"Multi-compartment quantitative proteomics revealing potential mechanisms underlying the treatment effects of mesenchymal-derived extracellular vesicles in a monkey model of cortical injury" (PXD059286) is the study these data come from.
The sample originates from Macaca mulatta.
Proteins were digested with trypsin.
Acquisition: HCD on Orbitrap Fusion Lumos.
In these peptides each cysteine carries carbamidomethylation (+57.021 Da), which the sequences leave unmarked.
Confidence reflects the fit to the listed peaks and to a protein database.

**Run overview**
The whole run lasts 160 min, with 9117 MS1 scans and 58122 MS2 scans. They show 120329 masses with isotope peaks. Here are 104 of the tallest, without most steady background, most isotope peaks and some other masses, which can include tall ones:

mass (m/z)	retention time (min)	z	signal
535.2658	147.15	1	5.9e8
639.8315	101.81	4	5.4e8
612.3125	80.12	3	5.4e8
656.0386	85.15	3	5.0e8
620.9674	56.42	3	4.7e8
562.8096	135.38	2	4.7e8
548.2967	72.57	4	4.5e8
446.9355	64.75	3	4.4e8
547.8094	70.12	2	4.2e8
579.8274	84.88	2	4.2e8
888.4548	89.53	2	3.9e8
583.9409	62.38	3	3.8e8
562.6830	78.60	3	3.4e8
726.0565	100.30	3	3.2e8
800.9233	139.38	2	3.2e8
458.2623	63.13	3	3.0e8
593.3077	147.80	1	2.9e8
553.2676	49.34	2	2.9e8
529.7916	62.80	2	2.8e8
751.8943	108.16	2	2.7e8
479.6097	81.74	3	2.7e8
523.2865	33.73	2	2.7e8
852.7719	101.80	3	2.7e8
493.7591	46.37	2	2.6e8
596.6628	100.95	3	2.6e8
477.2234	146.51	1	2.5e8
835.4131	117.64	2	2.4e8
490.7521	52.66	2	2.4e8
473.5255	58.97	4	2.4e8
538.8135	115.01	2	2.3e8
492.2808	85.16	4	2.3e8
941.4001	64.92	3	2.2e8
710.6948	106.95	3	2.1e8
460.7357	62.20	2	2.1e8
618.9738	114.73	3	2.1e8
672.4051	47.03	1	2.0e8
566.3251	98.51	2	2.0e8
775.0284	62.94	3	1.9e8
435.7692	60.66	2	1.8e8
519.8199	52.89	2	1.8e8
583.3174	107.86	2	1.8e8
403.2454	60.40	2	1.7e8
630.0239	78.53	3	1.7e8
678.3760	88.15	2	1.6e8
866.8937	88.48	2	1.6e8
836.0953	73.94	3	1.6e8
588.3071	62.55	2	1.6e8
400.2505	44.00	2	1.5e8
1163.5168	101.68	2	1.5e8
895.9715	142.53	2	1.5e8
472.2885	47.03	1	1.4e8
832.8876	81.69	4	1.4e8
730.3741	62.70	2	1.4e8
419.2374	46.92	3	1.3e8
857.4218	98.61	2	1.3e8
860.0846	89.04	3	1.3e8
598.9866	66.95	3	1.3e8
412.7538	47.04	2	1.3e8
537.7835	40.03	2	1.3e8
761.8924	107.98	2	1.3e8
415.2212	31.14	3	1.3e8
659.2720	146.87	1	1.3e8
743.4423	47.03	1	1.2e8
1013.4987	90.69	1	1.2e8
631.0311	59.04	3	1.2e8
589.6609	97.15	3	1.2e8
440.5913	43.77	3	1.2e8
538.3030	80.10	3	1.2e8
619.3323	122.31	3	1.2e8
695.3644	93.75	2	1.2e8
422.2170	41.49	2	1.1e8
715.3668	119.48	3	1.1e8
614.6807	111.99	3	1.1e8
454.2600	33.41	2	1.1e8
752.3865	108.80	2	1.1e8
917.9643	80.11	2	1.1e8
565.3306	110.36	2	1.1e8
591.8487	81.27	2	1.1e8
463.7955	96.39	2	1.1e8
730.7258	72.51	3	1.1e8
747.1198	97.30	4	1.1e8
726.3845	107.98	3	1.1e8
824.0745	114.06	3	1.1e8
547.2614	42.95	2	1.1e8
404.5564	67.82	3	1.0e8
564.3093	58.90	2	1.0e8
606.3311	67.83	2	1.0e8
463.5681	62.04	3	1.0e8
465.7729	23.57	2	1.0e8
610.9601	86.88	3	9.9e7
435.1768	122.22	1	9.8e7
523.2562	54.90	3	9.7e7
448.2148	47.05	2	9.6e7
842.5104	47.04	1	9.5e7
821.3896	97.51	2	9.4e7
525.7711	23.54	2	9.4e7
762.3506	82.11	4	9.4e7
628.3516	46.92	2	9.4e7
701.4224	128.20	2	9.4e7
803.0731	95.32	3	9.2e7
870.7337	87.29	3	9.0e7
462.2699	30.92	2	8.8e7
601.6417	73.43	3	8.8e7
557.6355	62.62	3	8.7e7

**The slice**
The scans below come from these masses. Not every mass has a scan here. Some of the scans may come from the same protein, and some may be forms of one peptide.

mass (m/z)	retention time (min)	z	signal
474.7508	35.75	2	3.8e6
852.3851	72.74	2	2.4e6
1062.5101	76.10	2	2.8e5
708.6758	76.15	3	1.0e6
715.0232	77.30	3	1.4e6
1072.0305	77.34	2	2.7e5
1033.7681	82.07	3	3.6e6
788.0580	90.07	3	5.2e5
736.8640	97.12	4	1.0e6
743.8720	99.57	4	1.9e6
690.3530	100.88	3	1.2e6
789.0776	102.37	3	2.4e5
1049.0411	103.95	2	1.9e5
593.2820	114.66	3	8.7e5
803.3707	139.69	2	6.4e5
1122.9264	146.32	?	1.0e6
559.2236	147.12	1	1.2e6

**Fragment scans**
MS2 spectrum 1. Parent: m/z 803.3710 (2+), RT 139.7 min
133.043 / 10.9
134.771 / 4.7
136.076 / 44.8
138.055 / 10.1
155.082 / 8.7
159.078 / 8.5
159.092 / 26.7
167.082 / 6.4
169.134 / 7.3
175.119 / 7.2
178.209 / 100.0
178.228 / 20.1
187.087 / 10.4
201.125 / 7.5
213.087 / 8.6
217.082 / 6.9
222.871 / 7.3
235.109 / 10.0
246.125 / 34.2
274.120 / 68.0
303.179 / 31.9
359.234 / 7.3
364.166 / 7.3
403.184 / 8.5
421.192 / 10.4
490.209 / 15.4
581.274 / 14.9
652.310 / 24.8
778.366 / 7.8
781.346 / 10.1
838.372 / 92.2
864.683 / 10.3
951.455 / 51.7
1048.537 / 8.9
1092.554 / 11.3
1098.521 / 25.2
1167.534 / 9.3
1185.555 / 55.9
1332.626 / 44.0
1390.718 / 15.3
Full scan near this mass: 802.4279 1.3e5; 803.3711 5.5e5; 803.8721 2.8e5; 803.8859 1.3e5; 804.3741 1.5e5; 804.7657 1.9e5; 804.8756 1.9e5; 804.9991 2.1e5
Top candidate: SWFSFLGEAYDGAR (very strong)
Source protein: Serum amyloid A protein (SAA2, F6V9P6)
Explained peaks: 838.372 -> y8; 274.120 -> b2; 1185.555 -> y11; 951.455 -> y9; 136.076 -> imm Y; 1332.626 -> y12; 246.125 -> a2; 303.179 -> y3; 159.092 -> imm W; 1098.521 -> y10; 652.310 -> y6; 490.209 -> b4-H2O; 581.274 -> y5; 421.192 -> b3; 781.346 -> y7; 235.109 -> int. FS; 1167.534 -> y11-H2O; 403.184 -> b3-H2O; 175.119 -> y1

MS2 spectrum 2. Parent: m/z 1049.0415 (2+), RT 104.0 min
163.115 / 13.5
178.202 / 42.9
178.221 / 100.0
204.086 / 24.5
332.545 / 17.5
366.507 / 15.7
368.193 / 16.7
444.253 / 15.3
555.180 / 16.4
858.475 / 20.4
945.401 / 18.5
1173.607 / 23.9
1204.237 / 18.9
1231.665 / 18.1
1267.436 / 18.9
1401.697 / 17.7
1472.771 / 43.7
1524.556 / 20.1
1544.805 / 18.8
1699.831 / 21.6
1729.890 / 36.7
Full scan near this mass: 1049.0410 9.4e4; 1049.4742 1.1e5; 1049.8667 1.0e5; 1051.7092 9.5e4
Top candidate: GPGGVWAAEVISDARENIQK (weak)
Source protein: Serum amyloid A protein (SAA2, F6V9P6), if the peptide is right
Explained peaks: 1472.771 -> y13; 1729.890 -> y15; 858.475 -> y7; 368.193 -> b5

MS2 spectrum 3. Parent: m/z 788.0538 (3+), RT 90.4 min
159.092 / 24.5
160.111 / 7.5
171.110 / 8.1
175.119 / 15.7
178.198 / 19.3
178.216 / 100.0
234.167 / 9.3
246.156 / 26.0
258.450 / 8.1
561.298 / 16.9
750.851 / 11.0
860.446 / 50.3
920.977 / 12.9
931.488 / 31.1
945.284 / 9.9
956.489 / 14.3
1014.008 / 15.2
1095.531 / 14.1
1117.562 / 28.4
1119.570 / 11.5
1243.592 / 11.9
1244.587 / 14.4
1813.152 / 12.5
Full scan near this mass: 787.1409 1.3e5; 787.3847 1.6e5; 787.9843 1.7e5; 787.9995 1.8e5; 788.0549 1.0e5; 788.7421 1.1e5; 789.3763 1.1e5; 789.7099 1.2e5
Top candidate: GNYDAAQ[Deamidated]RGPGGVWAAEVISDAR at M+1 (weak); alternatively GNYDAAQRGPGGVWAAEVISDAR at M+2 (weak)
Source protein: Serum amyloid A protein (SAA2, F6V9P6)
Explained peaks, assuming the first: 860.446 -> y8; 931.488 -> y9; 1117.562 -> y10; 246.156 -> y2; 159.092 -> imm W; 561.298 -> y5; 175.119 -> y1; 1014.008 -> y20++; 1244.587 -> b13; 956.489 -> y19++; 1095.531 -> y21++; 920.977 -> y18++

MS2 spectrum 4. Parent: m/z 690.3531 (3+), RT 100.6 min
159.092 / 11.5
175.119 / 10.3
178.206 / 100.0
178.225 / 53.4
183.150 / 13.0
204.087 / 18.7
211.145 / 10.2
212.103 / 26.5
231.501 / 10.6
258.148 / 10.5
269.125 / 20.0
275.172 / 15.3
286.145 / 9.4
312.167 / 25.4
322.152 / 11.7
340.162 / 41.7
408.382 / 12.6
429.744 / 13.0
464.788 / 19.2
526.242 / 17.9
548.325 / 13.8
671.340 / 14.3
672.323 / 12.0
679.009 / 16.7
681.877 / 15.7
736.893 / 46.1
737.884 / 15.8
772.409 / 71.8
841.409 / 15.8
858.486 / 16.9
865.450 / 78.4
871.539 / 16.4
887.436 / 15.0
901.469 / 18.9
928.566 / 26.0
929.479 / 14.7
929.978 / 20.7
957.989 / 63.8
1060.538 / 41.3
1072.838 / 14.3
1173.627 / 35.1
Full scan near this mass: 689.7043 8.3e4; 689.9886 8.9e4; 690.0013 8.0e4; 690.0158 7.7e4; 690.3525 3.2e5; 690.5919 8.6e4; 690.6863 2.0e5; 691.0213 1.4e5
Top candidate: GPGGAWAAEVISDARENIQK (very strong)
Source protein: a variant or close relative of Serum amyloid A protein (SAA2, F6V9P6)
Explained peaks: 865.450 -> y15++; 772.409 -> y14++; 957.989 -> y18++; 736.893 -> y13++; 340.162 -> b5; 1060.538 -> y9; 1173.627 -> y10; 212.103 -> b3; 312.167 -> a5; 929.978 -> y17++ 13C; 269.125 -> b4; 526.242 -> b6; 858.486 -> y7; 841.409 -> b17++; 275.172 -> y2; 929.479 -> y17++; 429.744 -> y7++; 322.152 -> b5-H2O; 159.092 -> imm W; 258.148 -> y2-NH3

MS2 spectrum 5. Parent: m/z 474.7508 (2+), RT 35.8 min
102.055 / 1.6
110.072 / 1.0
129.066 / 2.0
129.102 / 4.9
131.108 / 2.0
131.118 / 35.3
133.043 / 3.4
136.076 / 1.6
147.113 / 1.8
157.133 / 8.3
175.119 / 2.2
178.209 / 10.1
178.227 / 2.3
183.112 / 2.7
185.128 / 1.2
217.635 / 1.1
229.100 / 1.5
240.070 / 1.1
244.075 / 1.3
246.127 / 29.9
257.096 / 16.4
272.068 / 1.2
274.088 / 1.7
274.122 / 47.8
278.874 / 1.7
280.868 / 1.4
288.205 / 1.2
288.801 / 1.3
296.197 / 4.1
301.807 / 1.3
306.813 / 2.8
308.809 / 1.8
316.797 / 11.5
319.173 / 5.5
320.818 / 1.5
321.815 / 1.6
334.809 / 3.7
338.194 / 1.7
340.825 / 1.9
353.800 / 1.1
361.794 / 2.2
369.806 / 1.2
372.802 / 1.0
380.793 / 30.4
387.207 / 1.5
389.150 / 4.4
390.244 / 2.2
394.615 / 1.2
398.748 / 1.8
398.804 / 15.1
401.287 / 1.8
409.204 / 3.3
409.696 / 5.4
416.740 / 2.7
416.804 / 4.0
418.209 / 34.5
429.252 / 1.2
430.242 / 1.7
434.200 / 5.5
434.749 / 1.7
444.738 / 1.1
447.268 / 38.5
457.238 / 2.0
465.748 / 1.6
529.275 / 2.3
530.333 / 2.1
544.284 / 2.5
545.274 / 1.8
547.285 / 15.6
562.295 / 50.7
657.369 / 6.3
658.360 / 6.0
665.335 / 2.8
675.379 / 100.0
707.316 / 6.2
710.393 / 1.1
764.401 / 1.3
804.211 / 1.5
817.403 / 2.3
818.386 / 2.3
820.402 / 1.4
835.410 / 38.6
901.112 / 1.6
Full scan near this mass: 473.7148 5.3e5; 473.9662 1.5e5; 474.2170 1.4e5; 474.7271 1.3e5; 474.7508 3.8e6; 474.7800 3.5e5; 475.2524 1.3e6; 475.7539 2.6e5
Top candidate: unknown

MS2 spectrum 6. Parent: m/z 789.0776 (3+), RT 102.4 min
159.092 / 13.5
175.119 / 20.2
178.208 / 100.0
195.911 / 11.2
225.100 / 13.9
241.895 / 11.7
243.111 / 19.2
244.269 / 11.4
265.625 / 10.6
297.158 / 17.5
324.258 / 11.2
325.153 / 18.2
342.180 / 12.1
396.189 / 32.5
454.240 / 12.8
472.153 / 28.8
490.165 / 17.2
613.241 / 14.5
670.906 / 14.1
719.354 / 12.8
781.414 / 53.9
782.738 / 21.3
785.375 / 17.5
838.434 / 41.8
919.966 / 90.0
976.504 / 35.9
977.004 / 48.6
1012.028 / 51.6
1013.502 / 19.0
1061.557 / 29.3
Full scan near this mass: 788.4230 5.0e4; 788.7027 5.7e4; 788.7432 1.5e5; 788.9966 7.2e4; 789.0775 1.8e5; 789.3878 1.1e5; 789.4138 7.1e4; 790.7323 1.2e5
Top candidate: QNVAIYNPSMGVSVLAPYRER at M+1 (strong)
Source protein: Nectin-1 (NECTIN1, G7NCL1)
Explained peaks: 919.966 -> y16++; 781.414 -> y14++; 1012.028 -> y18++; 977.004 -> y17++ 13C; 838.434 -> y15++; 976.504 -> y17++; 396.189 -> b4-NH3; 1061.557 -> y19++; 782.738 -> precursor-H2O+++; 175.119 -> y1; 243.111 -> b2; 325.153 -> b3-NH3; 225.100 -> b2-H2O; 342.180 -> b3

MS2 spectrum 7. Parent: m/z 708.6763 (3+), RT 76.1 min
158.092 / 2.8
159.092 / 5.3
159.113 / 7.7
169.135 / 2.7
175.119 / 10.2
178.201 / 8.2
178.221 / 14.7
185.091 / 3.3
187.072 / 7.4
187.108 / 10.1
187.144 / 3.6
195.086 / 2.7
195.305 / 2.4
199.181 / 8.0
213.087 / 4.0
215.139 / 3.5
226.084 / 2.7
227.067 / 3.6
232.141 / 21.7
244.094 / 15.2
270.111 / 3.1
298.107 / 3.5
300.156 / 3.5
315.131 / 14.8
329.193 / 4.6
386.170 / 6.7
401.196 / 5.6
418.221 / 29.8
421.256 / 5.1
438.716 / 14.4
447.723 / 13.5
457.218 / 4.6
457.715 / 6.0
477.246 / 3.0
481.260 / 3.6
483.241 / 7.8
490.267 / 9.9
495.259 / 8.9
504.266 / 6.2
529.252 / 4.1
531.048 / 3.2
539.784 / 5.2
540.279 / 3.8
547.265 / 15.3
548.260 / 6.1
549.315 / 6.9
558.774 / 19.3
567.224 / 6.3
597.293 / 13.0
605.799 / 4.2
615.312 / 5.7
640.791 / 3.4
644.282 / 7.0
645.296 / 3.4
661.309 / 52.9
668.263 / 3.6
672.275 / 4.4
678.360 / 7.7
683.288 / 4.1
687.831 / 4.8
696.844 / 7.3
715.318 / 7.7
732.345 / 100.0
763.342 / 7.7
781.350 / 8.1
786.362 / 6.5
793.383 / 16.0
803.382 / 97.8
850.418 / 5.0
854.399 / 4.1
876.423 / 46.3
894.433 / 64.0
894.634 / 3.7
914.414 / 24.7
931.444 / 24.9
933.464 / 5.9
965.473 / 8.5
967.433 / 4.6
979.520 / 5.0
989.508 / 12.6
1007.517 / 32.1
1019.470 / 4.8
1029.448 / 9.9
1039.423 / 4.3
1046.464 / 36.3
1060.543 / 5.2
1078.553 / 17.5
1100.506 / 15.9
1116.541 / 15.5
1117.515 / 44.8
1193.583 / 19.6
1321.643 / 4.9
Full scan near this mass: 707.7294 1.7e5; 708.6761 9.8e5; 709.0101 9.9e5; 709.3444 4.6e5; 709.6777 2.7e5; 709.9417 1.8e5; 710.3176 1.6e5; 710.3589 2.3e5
Top candidate: LLGHGAEDTLADQAANEWGR (very strong)
Source protein: Serum amyloid A protein (SAA2, F6V9P6)
Explained peaks: 732.345 -> y6; 803.382 -> y7; 894.433 -> b9; 661.309 -> y5; 876.423 -> b9-H2O; 1117.515 -> y10; 1046.464 -> y9; 1007.517 -> b10; 418.221 -> y3; 931.444 -> y8; 914.414 -> y8-NH3; 232.141 -> y2; 1193.583 -> b12; 1078.553 -> b11; 793.383 -> b8; 547.265 -> y4; 244.094 -> int. DQ; 315.131 -> int. ADQ; 438.716 -> b9-H2O++; 447.723 -> b9++; 597.293 -> b12++; 989.508 -> b10-H2O; 175.119 -> y1; 1029.448 -> y9-NH3; 495.259 -> b10-H2O++; 199.181 -> a2; 678.360 -> b7; 715.318 -> y6-NH3; 187.072 -> int. AD; 696.844 -> b14++; 644.282 -> y5-NH3; 549.315 -> b6; 386.170 -> int. ADQA; 786.362 -> y7-NH3; 504.266 -> b10++; 457.715 -> y8-NH3++; 401.196 -> y3-NH3; 159.092 -> imm W; 1060.543 -> b11-H2O; 539.784 -> b11++; 421.256 -> b4; 979.520 -> a10; 1321.643 -> b13; 687.831 -> b14-H2O++; 457.218 -> y8-H2O++; 529.252 -> y4-H2O; 187.144 -> int. TL-CO; 215.139 -> int. TL; 300.156 -> int. LAD; 158.092 -> y1-NH3

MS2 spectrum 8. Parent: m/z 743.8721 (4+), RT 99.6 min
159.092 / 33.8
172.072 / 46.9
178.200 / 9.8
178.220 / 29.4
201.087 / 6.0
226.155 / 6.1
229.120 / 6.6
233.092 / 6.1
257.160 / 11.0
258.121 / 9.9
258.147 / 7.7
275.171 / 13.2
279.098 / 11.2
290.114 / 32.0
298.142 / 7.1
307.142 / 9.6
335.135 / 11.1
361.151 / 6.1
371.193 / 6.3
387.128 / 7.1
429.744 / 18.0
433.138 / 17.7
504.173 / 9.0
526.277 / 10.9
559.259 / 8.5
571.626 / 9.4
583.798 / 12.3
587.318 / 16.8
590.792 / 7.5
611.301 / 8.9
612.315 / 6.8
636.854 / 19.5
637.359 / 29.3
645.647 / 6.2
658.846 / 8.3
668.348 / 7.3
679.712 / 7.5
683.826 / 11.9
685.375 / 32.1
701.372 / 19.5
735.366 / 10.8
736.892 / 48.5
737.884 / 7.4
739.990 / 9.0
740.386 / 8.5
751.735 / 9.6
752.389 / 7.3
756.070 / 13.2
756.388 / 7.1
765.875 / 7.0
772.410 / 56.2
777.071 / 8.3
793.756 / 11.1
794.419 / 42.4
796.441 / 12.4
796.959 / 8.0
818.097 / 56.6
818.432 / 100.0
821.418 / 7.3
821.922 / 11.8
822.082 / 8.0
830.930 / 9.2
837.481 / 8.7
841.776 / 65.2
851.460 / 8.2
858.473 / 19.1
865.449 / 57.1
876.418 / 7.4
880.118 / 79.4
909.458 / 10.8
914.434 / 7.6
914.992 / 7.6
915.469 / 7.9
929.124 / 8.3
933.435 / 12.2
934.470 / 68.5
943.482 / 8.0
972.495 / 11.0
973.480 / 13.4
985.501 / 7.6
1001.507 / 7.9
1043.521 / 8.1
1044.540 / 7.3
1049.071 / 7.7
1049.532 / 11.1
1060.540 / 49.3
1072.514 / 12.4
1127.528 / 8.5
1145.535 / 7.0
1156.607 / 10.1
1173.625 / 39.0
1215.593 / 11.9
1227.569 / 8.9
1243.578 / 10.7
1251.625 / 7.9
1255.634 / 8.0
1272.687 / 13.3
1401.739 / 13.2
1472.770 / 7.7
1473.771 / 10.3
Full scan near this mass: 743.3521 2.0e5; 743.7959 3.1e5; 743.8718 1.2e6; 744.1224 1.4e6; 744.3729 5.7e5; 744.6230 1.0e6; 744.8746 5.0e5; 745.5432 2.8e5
Top candidate: GNYDAAQRGPGGVWAAEVISDARENIQK (very strong)
Source protein: Serum amyloid A protein (SAA2, F6V9P6)
Explained peaks: 818.432 -> y23+++ 13C; 880.118 -> y25+++; 934.470 -> y26+++; 841.776 -> y24+++; 865.449 -> y15++; 818.097 -> y23+++; 772.410 -> y14++; 1060.540 -> y9; 736.892 -> y13++; 172.072 -> b2; 794.419 -> y22+++; 1173.625 -> y10; 159.092 -> imm W; 637.359 -> y11++ 13C; 636.854 -> y11++; 701.372 -> y12++; 858.473 -> y7; 429.744 -> y7++; 433.138 -> b4-NH3; 587.318 -> y10++; 1272.687 -> y11; 275.171 -> y2; 1401.739 -> y12; 933.435 -> b9; 1215.593 -> a13; 279.098 -> int. YD; 335.135 -> b3; 972.495 -> y27+++; 257.160 -> y2-H2O; 1243.578 -> b13; 1473.771 -> y13 13C; 1156.607 -> y10-NH3; 307.142 -> a3; 751.735 -> y21+++; 504.173 -> b5-NH3; 1227.569 -> b24-NH3++; 1043.521 -> y9-NH3; 943.482 -> y17++; 1472.770 -> y13; 258.147 -> y2-NH3; 914.992 -> y16++; 229.120 -> int. EV; 371.193 -> int. AAEV; 201.087 -> int. AE

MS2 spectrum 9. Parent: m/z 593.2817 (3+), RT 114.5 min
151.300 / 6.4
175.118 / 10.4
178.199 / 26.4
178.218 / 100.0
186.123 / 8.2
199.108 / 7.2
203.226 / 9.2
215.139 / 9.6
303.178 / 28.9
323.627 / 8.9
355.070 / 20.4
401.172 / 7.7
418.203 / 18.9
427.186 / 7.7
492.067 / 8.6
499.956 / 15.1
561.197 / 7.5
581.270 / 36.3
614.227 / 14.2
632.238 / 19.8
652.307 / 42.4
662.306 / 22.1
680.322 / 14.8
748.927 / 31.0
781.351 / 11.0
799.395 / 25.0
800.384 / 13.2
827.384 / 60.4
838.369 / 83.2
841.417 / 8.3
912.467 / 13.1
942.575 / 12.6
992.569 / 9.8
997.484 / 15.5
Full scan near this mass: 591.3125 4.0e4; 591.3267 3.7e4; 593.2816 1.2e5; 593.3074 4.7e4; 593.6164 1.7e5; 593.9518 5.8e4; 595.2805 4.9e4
Relative to scan 1, the neutral mass is about 172.10 Da heavier. Shared peaks include scan 1's y1, y3, y5, y6, y7 and y8.
Top candidate: RSW[Oxidation]FSFLGEAYDGAR (moderate)
Source protein: Serum amyloid A protein (SAA2, F6V9P6), if the peptide is right
Explained peaks: 838.369 -> y8; 827.384 -> b6; 652.307 -> y6; 581.270 -> y5; 303.178 -> y3; 662.306 -> b5-H2O; 418.203 -> y4; 997.484 -> b8; 680.322 -> b5; 781.351 -> y7; 175.118 -> y1; 401.172 -> y4-NH3

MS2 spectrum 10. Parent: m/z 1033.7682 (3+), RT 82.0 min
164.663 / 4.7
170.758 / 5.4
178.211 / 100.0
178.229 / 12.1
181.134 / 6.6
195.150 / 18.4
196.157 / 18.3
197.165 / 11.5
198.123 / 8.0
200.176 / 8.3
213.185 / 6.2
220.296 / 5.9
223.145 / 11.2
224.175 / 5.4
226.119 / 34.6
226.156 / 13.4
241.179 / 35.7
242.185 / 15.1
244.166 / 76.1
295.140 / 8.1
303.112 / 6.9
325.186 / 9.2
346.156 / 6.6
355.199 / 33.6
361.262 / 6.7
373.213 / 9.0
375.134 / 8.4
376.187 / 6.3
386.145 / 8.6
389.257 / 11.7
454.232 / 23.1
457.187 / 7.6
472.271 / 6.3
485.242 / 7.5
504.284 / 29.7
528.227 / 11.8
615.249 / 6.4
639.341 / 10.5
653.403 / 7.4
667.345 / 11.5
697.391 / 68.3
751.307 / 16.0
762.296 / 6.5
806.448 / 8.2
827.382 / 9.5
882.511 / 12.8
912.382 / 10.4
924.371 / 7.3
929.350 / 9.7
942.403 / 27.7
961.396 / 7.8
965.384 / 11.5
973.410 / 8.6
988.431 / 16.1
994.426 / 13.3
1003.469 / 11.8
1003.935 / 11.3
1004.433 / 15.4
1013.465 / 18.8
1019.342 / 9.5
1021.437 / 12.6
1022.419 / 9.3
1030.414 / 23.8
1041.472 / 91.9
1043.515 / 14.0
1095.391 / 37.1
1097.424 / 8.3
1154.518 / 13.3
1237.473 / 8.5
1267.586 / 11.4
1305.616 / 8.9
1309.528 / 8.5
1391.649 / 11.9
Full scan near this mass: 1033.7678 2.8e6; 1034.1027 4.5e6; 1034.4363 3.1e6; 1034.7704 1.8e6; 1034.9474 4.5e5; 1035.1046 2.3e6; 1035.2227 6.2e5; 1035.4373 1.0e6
Top candidate: no peptide assigned

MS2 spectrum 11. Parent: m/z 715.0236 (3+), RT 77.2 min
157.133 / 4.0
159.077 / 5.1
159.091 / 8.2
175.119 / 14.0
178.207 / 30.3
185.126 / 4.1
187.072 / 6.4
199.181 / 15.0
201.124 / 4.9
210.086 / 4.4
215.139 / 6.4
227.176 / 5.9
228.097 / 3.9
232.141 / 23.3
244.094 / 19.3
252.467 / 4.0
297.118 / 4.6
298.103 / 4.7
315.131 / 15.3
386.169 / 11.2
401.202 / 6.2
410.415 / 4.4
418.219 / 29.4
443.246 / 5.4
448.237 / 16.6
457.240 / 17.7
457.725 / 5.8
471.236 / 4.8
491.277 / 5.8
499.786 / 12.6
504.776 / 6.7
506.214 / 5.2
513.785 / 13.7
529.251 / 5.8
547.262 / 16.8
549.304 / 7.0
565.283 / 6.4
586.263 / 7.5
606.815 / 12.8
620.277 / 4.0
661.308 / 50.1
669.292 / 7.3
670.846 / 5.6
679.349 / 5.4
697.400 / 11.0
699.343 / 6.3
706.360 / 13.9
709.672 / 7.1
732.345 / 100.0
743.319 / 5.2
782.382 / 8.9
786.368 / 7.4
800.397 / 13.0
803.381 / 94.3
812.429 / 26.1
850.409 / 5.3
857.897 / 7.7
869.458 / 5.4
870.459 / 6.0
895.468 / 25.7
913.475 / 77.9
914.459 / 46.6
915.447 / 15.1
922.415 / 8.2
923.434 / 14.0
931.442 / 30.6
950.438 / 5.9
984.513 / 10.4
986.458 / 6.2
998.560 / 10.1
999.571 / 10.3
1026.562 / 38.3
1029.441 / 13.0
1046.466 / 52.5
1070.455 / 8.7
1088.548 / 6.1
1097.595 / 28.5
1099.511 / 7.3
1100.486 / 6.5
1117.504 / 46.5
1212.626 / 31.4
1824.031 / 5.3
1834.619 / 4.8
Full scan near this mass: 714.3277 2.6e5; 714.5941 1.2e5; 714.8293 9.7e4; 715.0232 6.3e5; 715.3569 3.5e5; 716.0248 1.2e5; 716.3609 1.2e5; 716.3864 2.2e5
Top candidate: LLGRGAEDTLADQAANEWGR (very strong)
Source protein: a variant or close relative of Serum amyloid A protein (SAA2, F6V9P6)
Explained peaks: 732.345 -> y6; 803.381 -> y7; 913.475 -> b9; 1046.466 -> y9; 661.308 -> y5; 1117.504 -> y10; 1026.562 -> b10; 1212.626 -> b12; 931.442 -> y8; 418.219 -> y3; 1097.595 -> b11; 812.429 -> b8; 895.468 -> b9-H2O; 232.141 -> y2; 244.094 -> int. DQ; 457.240 -> b9++; 547.262 -> y4; 448.237 -> b9-H2O++; 315.131 -> int. ADQ; 199.181 -> a2; 175.119 -> y1; 706.360 -> b14++; 513.785 -> b10++; 1029.441 -> y9-NH3; 606.815 -> b12++; 386.169 -> int. ADQA; 697.400 -> b7; 999.571 -> a10 13C; 998.560 -> a10; 159.091 -> imm W; 549.304 -> b11++; 504.776 -> b10-H2O++; 1100.486 -> y10-NH3; 215.139 -> int. TL; 187.072 -> int. AD; 401.202 -> int. DTLA; 950.438 -> y18-NH3++; 227.176 -> b2; 529.251 -> y4-H2O; 670.846 -> b13++; 159.077 -> int. AD-CO

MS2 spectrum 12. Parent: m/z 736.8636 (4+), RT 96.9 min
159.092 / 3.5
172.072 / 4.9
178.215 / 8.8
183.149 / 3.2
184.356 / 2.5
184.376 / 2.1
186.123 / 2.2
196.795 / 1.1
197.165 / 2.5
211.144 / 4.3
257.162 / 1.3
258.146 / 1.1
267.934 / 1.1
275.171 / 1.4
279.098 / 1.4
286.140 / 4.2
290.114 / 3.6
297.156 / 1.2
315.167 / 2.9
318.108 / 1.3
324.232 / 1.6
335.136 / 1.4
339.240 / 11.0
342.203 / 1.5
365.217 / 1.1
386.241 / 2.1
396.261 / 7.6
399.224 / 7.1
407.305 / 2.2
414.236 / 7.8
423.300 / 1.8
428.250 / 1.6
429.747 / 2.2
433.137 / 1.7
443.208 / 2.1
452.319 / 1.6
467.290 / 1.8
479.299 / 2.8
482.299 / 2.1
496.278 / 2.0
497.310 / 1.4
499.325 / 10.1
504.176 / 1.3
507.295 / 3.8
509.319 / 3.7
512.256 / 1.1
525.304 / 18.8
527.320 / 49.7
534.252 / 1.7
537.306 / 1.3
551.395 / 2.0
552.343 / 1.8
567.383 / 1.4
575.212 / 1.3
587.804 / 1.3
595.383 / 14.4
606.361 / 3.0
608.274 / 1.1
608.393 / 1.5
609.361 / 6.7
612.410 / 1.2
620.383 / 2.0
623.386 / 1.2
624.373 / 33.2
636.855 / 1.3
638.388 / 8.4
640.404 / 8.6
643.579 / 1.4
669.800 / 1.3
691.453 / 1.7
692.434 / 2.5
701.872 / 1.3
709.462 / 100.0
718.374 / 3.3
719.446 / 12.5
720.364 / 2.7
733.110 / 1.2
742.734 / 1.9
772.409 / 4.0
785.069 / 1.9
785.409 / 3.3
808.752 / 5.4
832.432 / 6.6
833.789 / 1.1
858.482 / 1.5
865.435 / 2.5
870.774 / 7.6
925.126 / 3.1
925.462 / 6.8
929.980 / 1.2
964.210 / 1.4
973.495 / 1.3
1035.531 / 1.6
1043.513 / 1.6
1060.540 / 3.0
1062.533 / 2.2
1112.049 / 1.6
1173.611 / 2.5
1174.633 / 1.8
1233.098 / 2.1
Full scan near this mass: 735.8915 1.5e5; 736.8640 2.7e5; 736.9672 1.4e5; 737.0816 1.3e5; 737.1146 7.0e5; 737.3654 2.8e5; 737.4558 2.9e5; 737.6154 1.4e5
Relative to scan 4, this peptide measures about 875.39 Da heavier. Recurring here: that scan's y2, y7, y7++, y9, y10 and y14++.
Top candidate: GNYDAAQRGPGGAWAAEVISDARENIQK (strong)
Source protein: a variant or close relative of Serum amyloid A protein (SAA2, F6V9P6)
Explained peaks: 870.774 -> y25+++; 925.462 -> y26+++ 13C; 832.432 -> y24+++; 808.752 -> y23+++; 172.072 -> b2; 772.409 -> y14++; 159.092 -> imm W; 785.409 -> y22+++ 13C; 925.126 -> y26+++; 1060.540 -> y9; 1173.611 -> y10; 429.747 -> y7++; 785.069 -> y22+++; 433.137 -> b4-NH3; 1043.513 -> y9-NH3; 858.482 -> y7; 275.171 -> y2; 335.136 -> b3; 504.176 -> b5-NH3; 257.162 -> y2-H2O; 636.855 -> y11++; 575.212 -> b6-NH3; 318.108 -> b3-NH3; 258.146 -> y2-NH3; 608.274 -> b13++

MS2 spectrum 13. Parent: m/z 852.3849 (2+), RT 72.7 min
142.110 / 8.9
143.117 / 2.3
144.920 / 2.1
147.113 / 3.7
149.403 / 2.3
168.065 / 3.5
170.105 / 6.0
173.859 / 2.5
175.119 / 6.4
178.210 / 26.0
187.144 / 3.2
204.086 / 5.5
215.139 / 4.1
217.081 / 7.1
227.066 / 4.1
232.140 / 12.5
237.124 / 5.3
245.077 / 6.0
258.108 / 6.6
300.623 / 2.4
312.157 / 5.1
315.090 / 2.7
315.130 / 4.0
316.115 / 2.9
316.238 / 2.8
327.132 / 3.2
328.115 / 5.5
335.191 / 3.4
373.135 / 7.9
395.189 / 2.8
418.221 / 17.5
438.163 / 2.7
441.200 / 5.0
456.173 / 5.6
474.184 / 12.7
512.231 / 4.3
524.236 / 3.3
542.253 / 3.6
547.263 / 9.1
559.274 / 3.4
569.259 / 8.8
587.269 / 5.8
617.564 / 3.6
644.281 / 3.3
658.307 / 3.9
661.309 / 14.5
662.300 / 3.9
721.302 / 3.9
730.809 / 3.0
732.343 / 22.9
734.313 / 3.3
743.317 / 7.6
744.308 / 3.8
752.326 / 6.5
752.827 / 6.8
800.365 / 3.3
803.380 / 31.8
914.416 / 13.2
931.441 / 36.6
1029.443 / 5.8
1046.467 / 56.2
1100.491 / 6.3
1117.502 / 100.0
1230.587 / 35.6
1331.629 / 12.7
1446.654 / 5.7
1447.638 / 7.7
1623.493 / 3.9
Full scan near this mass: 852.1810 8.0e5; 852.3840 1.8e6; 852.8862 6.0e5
Compared with scan 7, the neutral mass is about 420.25 Da lighter. Recurring here: that scan's y3, y4, y5, y6, y7, y8, y9 and y10. Shifted by that mass: that scan's b7 to 258.108 (b3 here), b8 to 373.135 (b4 here), b9 to 474.184 (b5 here), b10 to 587.269 (b6 here), b11 to 658.307 (b7 here).
Top candidate: GAEDTLADQAANEWGR (very strong)
Source protein: Serum amyloid A protein (SAA2, F6V9P6)
Explained peaks: 1117.502 -> y10; 1046.467 -> y9; 931.441 -> y8; 1230.587 -> y11; 803.380 -> y7; 732.343 -> y6; 418.221 -> y3; 661.309 -> y5; 914.416 -> y8-NH3; 1331.629 -> y12; 474.184 -> b5; 232.140 -> y2; 547.263 -> y4; 569.259 -> b6-H2O; 373.135 -> b4; 217.081 -> int. DT; 258.108 -> b3; 175.119 -> y1; 245.077 -> int. ED; 587.269 -> b6; 1029.443 -> y9-NH3; 1446.654 -> y13; 456.173 -> b5-H2O; 227.066 -> int. ED-H2O; 215.139 -> int. TL; 315.130 -> int. ADQ; 658.307 -> b7; 559.274 -> a6; 644.281 -> y5-NH3; 187.144 -> int. TL-CO; 316.115 -> int. AED

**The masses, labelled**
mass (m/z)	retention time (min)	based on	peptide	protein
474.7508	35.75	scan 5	no label	-
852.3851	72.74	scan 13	GAEDTLADQAANEWGR	SAA2
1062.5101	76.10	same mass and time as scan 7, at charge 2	LLGHGAEDTLADQAANEWGR	SAA2
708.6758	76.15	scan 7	LLGHGAEDTLADQAANEWGR	SAA2
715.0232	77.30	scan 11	LLGRGAEDTLADQAANEWGR	a variant or close relative of SAA2
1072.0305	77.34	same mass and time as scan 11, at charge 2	LLGRGAEDTLADQAANEWGR	a variant or close relative of SAA2
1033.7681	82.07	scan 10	no label	-
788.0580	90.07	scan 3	GNYDAAQ[Deamidated]RGPGGVWAAEVISDAR at M+1 (uncertain)	SAA2
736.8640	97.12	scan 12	GNYDAAQRGPGGAWAAEVISDARENIQK	a variant or close relative of SAA2
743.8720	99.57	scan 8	GNYDAAQRGPGGVWAAEVISDARENIQK	SAA2
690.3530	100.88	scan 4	GPGGAWAAEVISDARENIQK	a variant or close relative of SAA2
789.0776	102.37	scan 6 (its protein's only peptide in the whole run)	QNVAIYNPSMGVSVLAPYRER at M+1	NECTIN1 (rests on one peptide)
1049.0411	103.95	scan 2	GPGGVWAAEVISDARENIQK (uncertain)	SAA2, if the peptide is right
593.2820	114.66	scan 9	RSW[Oxidation]FSFLGEAYDGAR (uncertain)	SAA2, if the peptide is right
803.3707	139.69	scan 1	SWFSFLGEAYDGAR	SAA2
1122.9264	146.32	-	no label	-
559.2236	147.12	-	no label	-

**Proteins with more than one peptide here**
- Scans 1, 3, 4, 7, 8, 11, 12 and 13: 8 peptides of Serum amyloid A protein (SAA2, F6V9P6) or of its close relatives. Scans 2 and 9 may belong here too.